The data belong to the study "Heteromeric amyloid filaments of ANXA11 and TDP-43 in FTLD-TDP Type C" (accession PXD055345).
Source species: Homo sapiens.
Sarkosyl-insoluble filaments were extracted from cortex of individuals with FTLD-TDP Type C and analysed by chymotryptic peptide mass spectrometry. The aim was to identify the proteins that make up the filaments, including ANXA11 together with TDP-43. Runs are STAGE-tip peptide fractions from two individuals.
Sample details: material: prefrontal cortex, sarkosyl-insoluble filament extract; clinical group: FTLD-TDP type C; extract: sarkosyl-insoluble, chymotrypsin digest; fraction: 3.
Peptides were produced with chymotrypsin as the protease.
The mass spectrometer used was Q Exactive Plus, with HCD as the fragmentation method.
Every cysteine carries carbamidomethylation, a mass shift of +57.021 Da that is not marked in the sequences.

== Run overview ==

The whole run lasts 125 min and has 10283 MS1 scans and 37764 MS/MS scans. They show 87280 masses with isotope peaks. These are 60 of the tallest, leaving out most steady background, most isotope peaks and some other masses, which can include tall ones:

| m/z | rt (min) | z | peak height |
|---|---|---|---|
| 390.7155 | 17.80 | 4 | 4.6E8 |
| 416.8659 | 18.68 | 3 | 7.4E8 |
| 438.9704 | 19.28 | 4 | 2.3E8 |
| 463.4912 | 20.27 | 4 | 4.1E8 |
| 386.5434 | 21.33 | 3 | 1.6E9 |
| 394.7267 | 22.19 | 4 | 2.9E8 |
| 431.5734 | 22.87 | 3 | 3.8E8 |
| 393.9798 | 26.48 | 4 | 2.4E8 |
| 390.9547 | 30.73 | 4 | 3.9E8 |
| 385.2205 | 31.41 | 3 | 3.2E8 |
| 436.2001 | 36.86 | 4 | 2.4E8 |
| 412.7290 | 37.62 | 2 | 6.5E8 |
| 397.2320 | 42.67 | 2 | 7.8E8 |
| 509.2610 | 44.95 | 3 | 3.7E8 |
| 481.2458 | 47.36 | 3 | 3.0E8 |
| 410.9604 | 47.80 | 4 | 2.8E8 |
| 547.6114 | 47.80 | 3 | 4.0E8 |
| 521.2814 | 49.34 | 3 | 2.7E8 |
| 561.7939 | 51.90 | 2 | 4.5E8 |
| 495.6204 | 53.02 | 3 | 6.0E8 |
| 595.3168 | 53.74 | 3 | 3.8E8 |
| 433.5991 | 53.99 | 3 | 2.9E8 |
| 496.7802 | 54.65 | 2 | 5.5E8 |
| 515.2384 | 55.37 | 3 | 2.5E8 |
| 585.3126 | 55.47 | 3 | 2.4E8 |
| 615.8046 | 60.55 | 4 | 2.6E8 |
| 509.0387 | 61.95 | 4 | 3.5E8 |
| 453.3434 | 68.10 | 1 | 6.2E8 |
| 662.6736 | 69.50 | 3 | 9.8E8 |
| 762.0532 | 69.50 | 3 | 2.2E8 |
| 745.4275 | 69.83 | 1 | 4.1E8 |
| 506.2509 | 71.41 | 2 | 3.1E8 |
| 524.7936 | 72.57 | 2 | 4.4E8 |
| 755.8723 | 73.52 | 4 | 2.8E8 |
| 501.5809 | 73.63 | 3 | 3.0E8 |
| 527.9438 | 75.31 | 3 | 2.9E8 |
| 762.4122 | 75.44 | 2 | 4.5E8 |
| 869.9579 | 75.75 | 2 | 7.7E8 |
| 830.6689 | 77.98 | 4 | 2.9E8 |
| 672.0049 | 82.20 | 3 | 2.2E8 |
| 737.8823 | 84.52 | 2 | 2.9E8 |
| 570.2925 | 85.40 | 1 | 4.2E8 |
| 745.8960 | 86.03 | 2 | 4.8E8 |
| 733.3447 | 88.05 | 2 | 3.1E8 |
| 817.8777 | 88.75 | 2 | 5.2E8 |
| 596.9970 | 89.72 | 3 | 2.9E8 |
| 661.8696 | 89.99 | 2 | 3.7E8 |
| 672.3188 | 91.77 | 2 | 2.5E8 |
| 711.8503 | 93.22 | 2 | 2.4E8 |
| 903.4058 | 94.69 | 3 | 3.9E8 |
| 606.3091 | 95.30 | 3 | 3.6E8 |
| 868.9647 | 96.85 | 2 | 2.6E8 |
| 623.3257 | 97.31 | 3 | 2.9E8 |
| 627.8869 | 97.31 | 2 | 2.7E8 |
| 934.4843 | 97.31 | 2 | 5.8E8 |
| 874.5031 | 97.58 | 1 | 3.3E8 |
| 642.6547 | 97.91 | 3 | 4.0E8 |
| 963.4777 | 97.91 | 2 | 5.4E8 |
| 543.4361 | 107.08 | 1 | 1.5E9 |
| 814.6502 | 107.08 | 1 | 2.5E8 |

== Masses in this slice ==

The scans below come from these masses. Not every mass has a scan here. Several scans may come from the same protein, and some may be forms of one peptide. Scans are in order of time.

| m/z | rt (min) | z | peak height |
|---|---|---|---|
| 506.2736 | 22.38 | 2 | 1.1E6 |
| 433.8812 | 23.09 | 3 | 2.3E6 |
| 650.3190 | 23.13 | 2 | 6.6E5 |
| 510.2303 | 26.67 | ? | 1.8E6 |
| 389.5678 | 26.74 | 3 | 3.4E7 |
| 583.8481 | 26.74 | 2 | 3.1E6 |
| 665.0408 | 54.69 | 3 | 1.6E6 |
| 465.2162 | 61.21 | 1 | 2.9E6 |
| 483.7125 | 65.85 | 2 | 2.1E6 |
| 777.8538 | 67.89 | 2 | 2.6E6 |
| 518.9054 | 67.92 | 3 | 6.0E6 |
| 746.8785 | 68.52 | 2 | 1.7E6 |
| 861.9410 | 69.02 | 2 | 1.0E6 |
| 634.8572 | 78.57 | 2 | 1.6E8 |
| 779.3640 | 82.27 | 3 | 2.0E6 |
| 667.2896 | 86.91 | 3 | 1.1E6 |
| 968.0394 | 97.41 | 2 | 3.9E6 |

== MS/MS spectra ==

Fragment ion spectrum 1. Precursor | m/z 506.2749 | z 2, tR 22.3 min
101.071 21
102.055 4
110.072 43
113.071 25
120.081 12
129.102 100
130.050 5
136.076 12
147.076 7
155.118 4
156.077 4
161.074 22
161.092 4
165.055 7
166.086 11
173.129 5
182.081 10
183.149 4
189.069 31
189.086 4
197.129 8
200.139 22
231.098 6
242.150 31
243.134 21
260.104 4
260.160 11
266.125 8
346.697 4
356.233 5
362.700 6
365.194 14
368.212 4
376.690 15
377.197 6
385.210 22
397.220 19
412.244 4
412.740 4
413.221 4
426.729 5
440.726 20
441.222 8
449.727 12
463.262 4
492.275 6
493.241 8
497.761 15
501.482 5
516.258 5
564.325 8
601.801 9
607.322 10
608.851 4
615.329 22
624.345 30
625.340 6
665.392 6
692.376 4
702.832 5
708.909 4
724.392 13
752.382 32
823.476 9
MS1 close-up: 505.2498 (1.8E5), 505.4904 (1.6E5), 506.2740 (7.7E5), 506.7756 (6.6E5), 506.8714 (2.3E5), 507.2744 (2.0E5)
Match: GMAKGAVHQL - very strong
From: Dihydropteridine reductase (QDPR, P09417)
Fragment assignments: 260.160 = y2; 397.220 = y3; 624.345 = y6; 823.476 = y8; 412.244 = y8++; 189.069 = b2; 260.104 = b3; 516.258 = b6; 615.329 = b7; 752.382 = b8; 376.690 = b8++; 440.726 = b9++; 242.150 = y2-H2O; 243.134 = y2-NH3; 607.322 = y6-NH3; 368.212 = y7-NH3++; 161.074 = a2; 724.392 = a8; 497.761 = prec-NH3++; 365.194 = int(VHQ); 101.071 = imm(Q); 110.072 = imm(H)

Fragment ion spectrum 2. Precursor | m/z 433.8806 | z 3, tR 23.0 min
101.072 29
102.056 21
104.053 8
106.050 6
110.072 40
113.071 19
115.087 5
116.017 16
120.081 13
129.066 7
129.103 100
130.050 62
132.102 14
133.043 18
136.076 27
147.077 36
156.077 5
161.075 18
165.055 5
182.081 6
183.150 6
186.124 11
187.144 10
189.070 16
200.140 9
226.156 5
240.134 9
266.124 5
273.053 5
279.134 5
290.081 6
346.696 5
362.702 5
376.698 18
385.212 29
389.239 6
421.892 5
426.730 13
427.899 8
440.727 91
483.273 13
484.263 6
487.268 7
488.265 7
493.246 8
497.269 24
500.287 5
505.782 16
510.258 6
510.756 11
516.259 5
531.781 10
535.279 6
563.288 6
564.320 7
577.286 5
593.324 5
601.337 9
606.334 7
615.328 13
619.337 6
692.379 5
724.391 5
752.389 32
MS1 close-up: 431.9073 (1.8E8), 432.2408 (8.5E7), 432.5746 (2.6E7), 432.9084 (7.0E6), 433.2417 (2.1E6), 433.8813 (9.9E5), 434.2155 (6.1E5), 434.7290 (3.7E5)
Compared with scan 1, this peptide measures about 288.08 Da heavier. Shared peaks include scan 1's b2, b6, b7, b8, b8++ and b9++.
Match: GMAKGAVHQLCQ - very strong
From: Dihydropteridine reductase (QDPR, P09417)
Fragment assignments: 147.077 = y1; 189.070 = b2; 516.259 = b6; 615.328 = b7; 752.389 = b8; 376.698 = b8++; 440.727 = b9++; 497.269 = b10++; 577.286 = b11++; 129.066 = y1-H2O; 130.050 = y1-NH3; 290.081 = y2-NH3; 488.265 = b10-H2O++; 161.075 = a2; 724.391 = a8; 186.124 = int(KG); 200.140 = int(AK); 266.124 = int(HQ); 101.072 = imm(Q); 104.053 = imm(M); 110.072 = imm(H); 133.043 = imm(C(cam))

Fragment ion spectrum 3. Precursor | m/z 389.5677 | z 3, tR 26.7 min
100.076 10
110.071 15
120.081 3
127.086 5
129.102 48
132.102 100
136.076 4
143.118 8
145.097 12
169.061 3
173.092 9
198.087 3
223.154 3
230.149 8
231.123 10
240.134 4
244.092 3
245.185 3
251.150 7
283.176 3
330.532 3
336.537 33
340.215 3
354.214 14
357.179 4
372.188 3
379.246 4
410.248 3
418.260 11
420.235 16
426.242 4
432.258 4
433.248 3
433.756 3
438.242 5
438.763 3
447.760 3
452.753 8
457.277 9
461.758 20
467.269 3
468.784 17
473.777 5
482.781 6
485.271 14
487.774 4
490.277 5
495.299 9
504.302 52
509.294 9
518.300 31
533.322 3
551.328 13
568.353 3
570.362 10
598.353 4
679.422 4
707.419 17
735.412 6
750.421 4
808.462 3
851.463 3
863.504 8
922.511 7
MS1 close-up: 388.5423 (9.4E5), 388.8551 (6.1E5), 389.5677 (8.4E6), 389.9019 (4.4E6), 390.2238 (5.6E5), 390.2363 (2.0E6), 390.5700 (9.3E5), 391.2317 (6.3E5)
Match: ATKHLKEGGLL - very strong
From: Dihydropteridine reductase (QDPR, P09417)
Fragment assignments: 132.102 = y1; 245.185 = y2; 433.756 = y8++; 173.092 = b2; 438.242 = b4; 551.328 = b5; 679.422 = b6; 340.215 = b6++; 808.462 = b7; 433.248 = b8++; 922.511 = b9; 461.758 = b9++; 518.300 = b10++; 598.353 = y6-H2O; 283.176 = b3-H2O; 420.235 = b4-H2O; 533.322 = b5-H2O; 452.753 = b9-H2O++; 509.294 = b10-H2O++; 145.097 = a2; 410.248 = a4; 223.154 = int(HL-CO); 230.149 = int(TK); 244.092 = int(EGG); 251.150 = int(HL); 372.188 = int(KEGG); 379.246 = int(KHL); 110.071 = imm(H)

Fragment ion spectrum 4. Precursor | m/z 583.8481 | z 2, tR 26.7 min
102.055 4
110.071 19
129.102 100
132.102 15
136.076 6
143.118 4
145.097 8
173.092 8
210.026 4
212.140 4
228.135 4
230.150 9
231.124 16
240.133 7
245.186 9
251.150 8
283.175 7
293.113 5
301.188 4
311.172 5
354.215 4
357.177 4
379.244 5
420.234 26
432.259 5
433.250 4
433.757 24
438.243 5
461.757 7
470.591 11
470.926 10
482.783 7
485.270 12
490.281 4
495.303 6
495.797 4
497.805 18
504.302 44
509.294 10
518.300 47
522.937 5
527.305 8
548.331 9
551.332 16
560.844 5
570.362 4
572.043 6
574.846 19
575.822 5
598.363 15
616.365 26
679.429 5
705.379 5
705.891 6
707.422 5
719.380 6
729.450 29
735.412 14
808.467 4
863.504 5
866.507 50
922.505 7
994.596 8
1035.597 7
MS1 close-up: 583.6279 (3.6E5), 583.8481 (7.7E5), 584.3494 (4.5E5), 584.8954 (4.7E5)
Same neutral mass as scan 3, in a different charge state and at about the same time. Shared peaks include scan 3's b7, b8++, b9, b9++, b10++, y1, y2 and y8++.
Match: ATKHLKEGGLL - very strong
From: Dihydropteridine reductase (QDPR, P09417)
Fragment assignments: 132.102 = y1; 245.186 = y2; 616.365 = y6; 729.450 = y7; 866.507 = y8; 433.757 = y8++; 994.596 = y9; 497.805 = y9++; 548.331 = y10++; 173.092 = b2; 301.188 = b3; 438.243 = b4; 551.332 = b5; 679.429 = b6; 808.467 = b7; 433.250 = b8++; 922.505 = b9; 461.757 = b9++; 1035.597 = b10; 518.300 = b10++; 598.363 = y6-H2O; 283.175 = b3-H2O; 420.234 = b4-H2O; 509.294 = b10-H2O++; 145.097 = a2; 574.846 = prec-H2O++; 212.140 = int(TK-H2O); 228.135 = int(GGL); 230.150 = int(TK); 251.150 = int(HL); 357.177 = int(EGGL); 379.244 = int(KHL); 102.055 = imm(E); 110.071 = imm(H)

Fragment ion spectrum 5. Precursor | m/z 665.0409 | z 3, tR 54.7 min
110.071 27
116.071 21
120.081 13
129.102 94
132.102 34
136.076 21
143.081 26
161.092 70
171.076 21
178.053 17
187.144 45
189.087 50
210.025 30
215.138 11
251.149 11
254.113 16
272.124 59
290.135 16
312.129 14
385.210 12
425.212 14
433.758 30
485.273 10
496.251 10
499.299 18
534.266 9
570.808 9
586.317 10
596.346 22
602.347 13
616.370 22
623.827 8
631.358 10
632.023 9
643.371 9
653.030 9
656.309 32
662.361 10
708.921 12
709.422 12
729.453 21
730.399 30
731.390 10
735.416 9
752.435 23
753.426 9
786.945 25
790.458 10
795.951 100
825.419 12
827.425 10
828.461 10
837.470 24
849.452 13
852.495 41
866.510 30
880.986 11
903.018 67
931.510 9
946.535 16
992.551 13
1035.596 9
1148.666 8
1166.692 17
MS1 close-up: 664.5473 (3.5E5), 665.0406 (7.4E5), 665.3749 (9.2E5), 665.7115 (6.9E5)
Compared with scan 4, this peptide measures about 826.42 Da heavier. Recurring here: that scan's y1, y6, y7, y8 and y8++. Shifted by that mass, divided by the ion's charge: that scan's b10++ to 931.510 (b18++ here).
Match: TSTISSHLATKHLKEGGLL - very strong
From: Dihydropteridine reductase (QDPR, P09417)
Fragment assignments: 132.102 = y1; 616.370 = y6; 729.453 = y7; 866.510 = y8; 433.758 = y8++; 1166.692 = y11; 708.921 = y13++; 752.435 = y14++; 795.951 = y15++; 852.495 = y16++; 903.018 = y17++; 602.347 = y17+++; 946.535 = y18++; 631.358 = y18+++; 189.087 = b2; 290.135 = b3; 827.425 = b8; 753.426 = b14++; 931.510 = b18++; 786.945 = y15-H2O++; 171.076 = b2-H2O; 272.124 = b3-H2O; 385.210 = b4-H2O; 623.827 = b12-H2O++; 161.092 = a2; 187.144 = int(TI-CO); 215.138 = int(TI); 251.149 = int(HL); 312.129 = int(SSH); 425.212 = int(ISSH); 110.071 = imm(H); 709.422 = y13++ iso1

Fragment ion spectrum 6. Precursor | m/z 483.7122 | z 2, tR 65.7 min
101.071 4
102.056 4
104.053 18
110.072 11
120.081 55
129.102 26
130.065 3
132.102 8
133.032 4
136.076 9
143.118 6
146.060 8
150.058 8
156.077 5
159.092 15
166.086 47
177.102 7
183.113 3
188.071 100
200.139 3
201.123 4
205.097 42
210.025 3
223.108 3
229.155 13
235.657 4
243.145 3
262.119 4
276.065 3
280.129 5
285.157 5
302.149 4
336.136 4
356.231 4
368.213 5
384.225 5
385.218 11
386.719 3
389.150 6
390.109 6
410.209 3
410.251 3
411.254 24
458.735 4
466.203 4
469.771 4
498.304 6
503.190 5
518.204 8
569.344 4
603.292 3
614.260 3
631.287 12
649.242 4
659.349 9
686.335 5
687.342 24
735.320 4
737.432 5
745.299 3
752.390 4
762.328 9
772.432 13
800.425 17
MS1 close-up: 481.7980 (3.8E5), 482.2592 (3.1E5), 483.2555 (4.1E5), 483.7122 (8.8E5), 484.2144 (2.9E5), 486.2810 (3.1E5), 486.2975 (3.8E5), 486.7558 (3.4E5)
Match: KNCDLMW - very strong
From: Dihydropteridine reductase (QDPR, P09417)
Fragment assignments: 205.097 = y1; 336.136 = y2; 243.145 = b2; 518.204 = b4; 631.287 = b5; 762.328 = b6; 614.260 = b5-NH3; 745.299 = b6-NH3; 603.292 = a5; 104.053 = imm(M); 159.092 = imm(W)

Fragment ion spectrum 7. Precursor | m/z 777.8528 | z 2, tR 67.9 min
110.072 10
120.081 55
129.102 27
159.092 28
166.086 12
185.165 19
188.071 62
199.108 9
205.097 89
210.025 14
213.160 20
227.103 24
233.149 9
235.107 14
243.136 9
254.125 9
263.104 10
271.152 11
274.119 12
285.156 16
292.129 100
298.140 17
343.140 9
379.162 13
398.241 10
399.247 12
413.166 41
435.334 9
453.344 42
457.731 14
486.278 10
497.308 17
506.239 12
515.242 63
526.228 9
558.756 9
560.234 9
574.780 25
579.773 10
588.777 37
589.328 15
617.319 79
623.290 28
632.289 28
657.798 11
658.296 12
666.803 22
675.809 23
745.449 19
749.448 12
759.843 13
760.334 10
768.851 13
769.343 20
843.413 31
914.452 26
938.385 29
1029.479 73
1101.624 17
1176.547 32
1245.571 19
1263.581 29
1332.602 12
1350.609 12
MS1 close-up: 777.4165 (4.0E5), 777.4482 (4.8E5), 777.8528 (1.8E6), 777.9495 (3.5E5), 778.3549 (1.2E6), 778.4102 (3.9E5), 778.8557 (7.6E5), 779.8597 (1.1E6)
Match: NRKSMPEADFSSW - very strong
From: Dihydropteridine reductase (QDPR, P09417)
Fragment assignments: 205.097 = y1; 292.129 = y2; 379.162 = y3; 526.228 = y4; 938.385 = y8; 271.152 = b2; 399.247 = b3; 486.278 = b4; 617.319 = b5; 843.413 = b7; 914.452 = b8; 457.731 = b8++; 1029.479 = b9; 515.242 = b9++; 1176.547 = b10; 588.777 = b10++; 1263.581 = b11; 632.289 = b11++; 1350.609 = b12; 675.809 = b12++; 274.119 = y2-H2O; 254.125 = b2-NH3; 506.239 = b9-H2O++; 579.773 = b10-H2O++; 1245.571 = b11-H2O; 623.290 = b11-H2O++; 1332.602 = b12-H2O; 666.803 = b12-H2O++; 589.328 = a5; 768.851 = prec-H2O++; 769.343 = prec-NH3++; 199.108 = int(PE-CO); 227.103 = int(PE); 235.107 = int(FS); 263.104 = int(DF); 298.140 = int(PEA); 413.166 = int(PEAD); 560.234 = int(PEADF); 120.081 = imm(F); 159.092 = imm(W)

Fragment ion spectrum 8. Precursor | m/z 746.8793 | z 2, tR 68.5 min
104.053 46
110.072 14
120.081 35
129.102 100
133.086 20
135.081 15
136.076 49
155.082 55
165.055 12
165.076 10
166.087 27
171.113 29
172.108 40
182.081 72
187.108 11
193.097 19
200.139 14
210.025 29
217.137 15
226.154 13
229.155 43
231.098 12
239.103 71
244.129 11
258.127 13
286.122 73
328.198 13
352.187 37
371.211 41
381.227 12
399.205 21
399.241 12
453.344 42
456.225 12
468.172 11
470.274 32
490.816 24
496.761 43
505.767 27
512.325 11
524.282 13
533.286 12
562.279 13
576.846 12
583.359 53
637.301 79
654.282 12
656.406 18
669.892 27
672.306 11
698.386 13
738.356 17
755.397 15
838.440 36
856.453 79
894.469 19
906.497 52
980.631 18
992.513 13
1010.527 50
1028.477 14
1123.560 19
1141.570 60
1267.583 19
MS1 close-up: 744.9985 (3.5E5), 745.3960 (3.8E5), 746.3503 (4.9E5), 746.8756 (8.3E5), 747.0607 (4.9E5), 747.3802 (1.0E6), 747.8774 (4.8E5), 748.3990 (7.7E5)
Match: AGAKAALDGTPGMIGY - very strong
From: Dihydropteridine reductase (QDPR, P09417)
Fragment assignments: 182.081 = y1; 239.103 = y2; 352.187 = y3; 637.301 = y6; 738.356 = y7; 328.198 = b4; 470.274 = b6; 583.359 = b7; 698.386 = b8; 856.453 = b10; 1010.527 = b12; 505.767 = b12++; 1141.570 = b13; 381.227 = b5-H2O; 838.440 = b10-H2O; 992.513 = b12-H2O; 496.761 = b12-H2O++; 1123.560 = b13-H2O; 562.279 = b13-H2O++; 172.108 = a3; 155.082 = int(PG); 171.113 = int(IG); 200.139 = int(AK); 286.122 = int(PGM); 399.205 = int(PGMI); 456.225 = int(PGMIG); 104.053 = imm(M); 136.076 = imm(Y)

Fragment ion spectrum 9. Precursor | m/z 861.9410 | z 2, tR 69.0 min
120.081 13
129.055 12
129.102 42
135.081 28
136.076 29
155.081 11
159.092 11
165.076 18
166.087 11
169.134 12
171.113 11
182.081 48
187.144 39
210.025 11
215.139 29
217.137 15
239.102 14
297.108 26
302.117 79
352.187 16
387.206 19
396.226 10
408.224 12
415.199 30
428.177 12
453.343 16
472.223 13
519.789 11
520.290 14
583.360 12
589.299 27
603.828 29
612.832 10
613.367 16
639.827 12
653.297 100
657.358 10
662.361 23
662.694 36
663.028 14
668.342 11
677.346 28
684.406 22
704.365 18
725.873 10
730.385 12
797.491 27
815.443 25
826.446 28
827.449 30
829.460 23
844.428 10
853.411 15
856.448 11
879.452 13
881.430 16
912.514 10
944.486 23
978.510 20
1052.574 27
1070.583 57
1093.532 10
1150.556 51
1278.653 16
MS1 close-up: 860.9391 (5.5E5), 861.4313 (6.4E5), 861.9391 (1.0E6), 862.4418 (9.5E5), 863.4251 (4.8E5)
Against scan 8, this peptide measures about 230.12 Da heavier. Recurring here: scan 8's y1, y2 and y3.
Match: TLAGAKAALDGTPGM[Oxidation]IGY - very strong
From: Dihydropteridine reductase (QDPR, P09417)
Fragment assignments: 182.081 = y1; 239.102 = y2; 352.187 = y3; 653.297 = y6; 215.139 = b2; 613.367 = b7; 684.406 = b8; 797.491 = b9; 912.514 = b10; 1070.583 = b12; 612.832 = b14++; 589.299 = y6-CH4SO; 396.226 = b5-H2O; 1052.574 = b12-H2O; 603.828 = b14-H2O++; 677.346 = b15-H2O++; 187.144 = a2; 302.117 = int(PGM[Oxidation]); 415.199 = int(PGM[Oxidation]I); 472.223 = int(PGM[Oxidation]IG); 136.076 = imm(Y)

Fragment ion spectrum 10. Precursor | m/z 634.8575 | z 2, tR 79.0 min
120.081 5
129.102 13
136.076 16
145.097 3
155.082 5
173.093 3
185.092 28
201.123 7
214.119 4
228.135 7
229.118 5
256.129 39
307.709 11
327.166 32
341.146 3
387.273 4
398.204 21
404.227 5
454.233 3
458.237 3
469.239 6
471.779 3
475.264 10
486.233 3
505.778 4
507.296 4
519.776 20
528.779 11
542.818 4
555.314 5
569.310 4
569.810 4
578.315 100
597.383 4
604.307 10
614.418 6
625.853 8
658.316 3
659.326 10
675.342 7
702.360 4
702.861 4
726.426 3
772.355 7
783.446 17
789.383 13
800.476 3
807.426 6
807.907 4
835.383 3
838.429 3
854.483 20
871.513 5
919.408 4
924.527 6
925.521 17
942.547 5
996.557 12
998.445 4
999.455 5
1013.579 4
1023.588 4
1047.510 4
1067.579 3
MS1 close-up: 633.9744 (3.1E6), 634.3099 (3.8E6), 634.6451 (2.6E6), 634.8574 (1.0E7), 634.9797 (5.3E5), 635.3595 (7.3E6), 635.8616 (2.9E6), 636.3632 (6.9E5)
Match: [Acetyl]-AAAAAAGEARRVL - very strong
From: Dihydropteridine reductase (QDPR, P09417)
Fragment assignments: 387.273 = y3; 800.476 = y7; 871.513 = y8; 942.547 = y9; 471.779 = y9++; 1013.579 = y10; 507.296 = y10++; 542.818 = y11++; 185.092 = b2; 256.129 = b3; 327.166 = b4; 398.204 = b5; 469.239 = b6; 519.776 = b11++; 569.310 = b12++; 597.383 = y5-NH3; 726.426 = y6-NH3; 783.446 = y7-NH3; 854.483 = y8-NH3; 925.521 = y9-NH3; 996.557 = y10-NH3; 228.135 = a3; 625.853 = prec-H2O++; 214.119 = int(AAA); 569.810 = b12++ iso1

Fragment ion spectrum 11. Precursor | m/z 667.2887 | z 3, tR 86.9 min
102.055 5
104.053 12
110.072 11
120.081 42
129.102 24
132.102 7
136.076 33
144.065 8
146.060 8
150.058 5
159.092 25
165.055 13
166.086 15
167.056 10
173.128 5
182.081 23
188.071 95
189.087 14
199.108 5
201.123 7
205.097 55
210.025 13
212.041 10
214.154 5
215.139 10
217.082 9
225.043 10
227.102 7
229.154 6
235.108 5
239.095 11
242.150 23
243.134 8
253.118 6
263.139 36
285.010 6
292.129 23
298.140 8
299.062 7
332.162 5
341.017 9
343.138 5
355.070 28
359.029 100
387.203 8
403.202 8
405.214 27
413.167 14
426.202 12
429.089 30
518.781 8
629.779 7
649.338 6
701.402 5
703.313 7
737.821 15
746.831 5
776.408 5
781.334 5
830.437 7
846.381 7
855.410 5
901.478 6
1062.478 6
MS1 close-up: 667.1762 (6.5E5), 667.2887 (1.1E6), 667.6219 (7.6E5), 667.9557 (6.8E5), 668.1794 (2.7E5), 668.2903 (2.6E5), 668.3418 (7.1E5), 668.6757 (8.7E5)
Relative to scan 7, the neutral mass is about 445.15 Da heavier. Shared peaks include scan 7's y1 and y2. Shifted by that mass, divided by the ion's charge: that scan's b5 to 1062.478 (b9 here), b9++ to 737.821 (b13++ here).
Match: DTPMN[Deamidated]RKSMPEADFSSW - weak; or DTPMNR[Deamidated]KSMPEADFSSW - very weak
From: Dihydropteridine reductase (QDPR, P09417), if the peptide is right
Fragment assignments under the best match: 205.097 = y1; 292.129 = y2; 217.082 = b2; 1062.478 = b9; 737.821 = b13++; 189.087 = a2; 298.140 = int(PEA); 413.167 = int(PEAD); 102.055 = imm(E); 104.053 = imm(M); 120.081 = imm(F); 159.092 = imm(W)

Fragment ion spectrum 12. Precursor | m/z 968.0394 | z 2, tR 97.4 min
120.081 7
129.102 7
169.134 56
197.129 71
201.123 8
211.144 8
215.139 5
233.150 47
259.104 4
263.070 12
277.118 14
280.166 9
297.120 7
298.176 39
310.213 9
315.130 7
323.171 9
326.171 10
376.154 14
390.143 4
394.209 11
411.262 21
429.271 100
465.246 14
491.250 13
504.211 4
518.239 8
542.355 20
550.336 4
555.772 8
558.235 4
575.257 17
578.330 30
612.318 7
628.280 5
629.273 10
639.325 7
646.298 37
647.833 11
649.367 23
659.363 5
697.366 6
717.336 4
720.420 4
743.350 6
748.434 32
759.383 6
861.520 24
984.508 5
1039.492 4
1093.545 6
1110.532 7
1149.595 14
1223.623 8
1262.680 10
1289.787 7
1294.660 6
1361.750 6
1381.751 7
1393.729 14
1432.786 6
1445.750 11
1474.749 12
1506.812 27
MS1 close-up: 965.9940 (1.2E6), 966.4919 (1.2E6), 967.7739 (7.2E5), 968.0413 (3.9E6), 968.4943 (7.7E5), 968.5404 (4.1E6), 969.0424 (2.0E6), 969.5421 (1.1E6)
Match: AGKNSGMPPGAAAIAVLPVTL - strong
From: Dihydropteridine reductase (QDPR, P09417)
Fragment assignments: 233.150 = y2; 429.271 = y4; 542.355 = y5; 1289.787 = y14; 646.298 = b7; 743.350 = b8; 1039.492 = b12; 1110.532 = b13; 555.772 = b13++; 1223.623 = b14; 612.318 = b14++; 1294.660 = b15; 647.833 = b15++; 1393.729 = b16; 697.366 = b16++; 1506.812 = b17; 215.139 = y2-H2O; 411.262 = y4-H2O; 629.273 = b7-NH3; 639.325 = b15-NH3++; 259.104 = int(NSG); 280.166 = int(PVT-H2O); 298.176 = int(PVT); 310.213 = int(VLP); 323.171 = int(PPGA); 390.143 = int(NSGM); 394.209 = int(PPGAA); 465.246 = int(PPGAAA)

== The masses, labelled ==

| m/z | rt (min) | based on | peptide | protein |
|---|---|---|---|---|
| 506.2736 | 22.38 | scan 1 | GMAKGAVHQL | QDPR |
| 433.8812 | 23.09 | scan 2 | GMAKGAVHQLCQ | QDPR |
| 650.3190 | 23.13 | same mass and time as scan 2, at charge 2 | GMAKGAVHQLCQ | QDPR |
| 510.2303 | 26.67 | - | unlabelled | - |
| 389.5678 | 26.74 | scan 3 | ATKHLKEGGLL | QDPR |
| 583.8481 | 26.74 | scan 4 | ATKHLKEGGLL | QDPR |
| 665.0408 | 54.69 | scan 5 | TSTISSHLATKHLKEGGLL | QDPR |
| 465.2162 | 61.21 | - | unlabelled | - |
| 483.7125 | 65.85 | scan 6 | KNCDLMW | QDPR |
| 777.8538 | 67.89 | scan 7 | NRKSMPEADFSSW | QDPR |
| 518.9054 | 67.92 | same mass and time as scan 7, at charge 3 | NRKSMPEADFSSW | QDPR |
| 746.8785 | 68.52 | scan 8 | AGAKAALDGTPGMIGY | QDPR |
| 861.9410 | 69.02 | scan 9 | TLAGAKAALDGTPGM[Oxidation]IGY | QDPR |
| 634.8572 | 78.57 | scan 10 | [Acetyl]-AAAAAAGEARRVL | QDPR |
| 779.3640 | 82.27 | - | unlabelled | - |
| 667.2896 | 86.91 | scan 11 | DTPMN[Deamidated]RKSMPEADFSSW (uncertain) | QDPR, if the peptide is right |
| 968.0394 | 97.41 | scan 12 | AGKNSGMPPGAAAIAVLPVTL | QDPR |

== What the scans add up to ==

- Scans 1, 2, 3, 4, 5, 6, 7, 8, 9, 10 and 12: 10 peptides of Dihydropteridine reductase (QDPR, P09417). These scans cover residues 2-14, 102-108, 114-162, 165-185 and 190-202 of its 244 residues. Scan 11 may belong here too.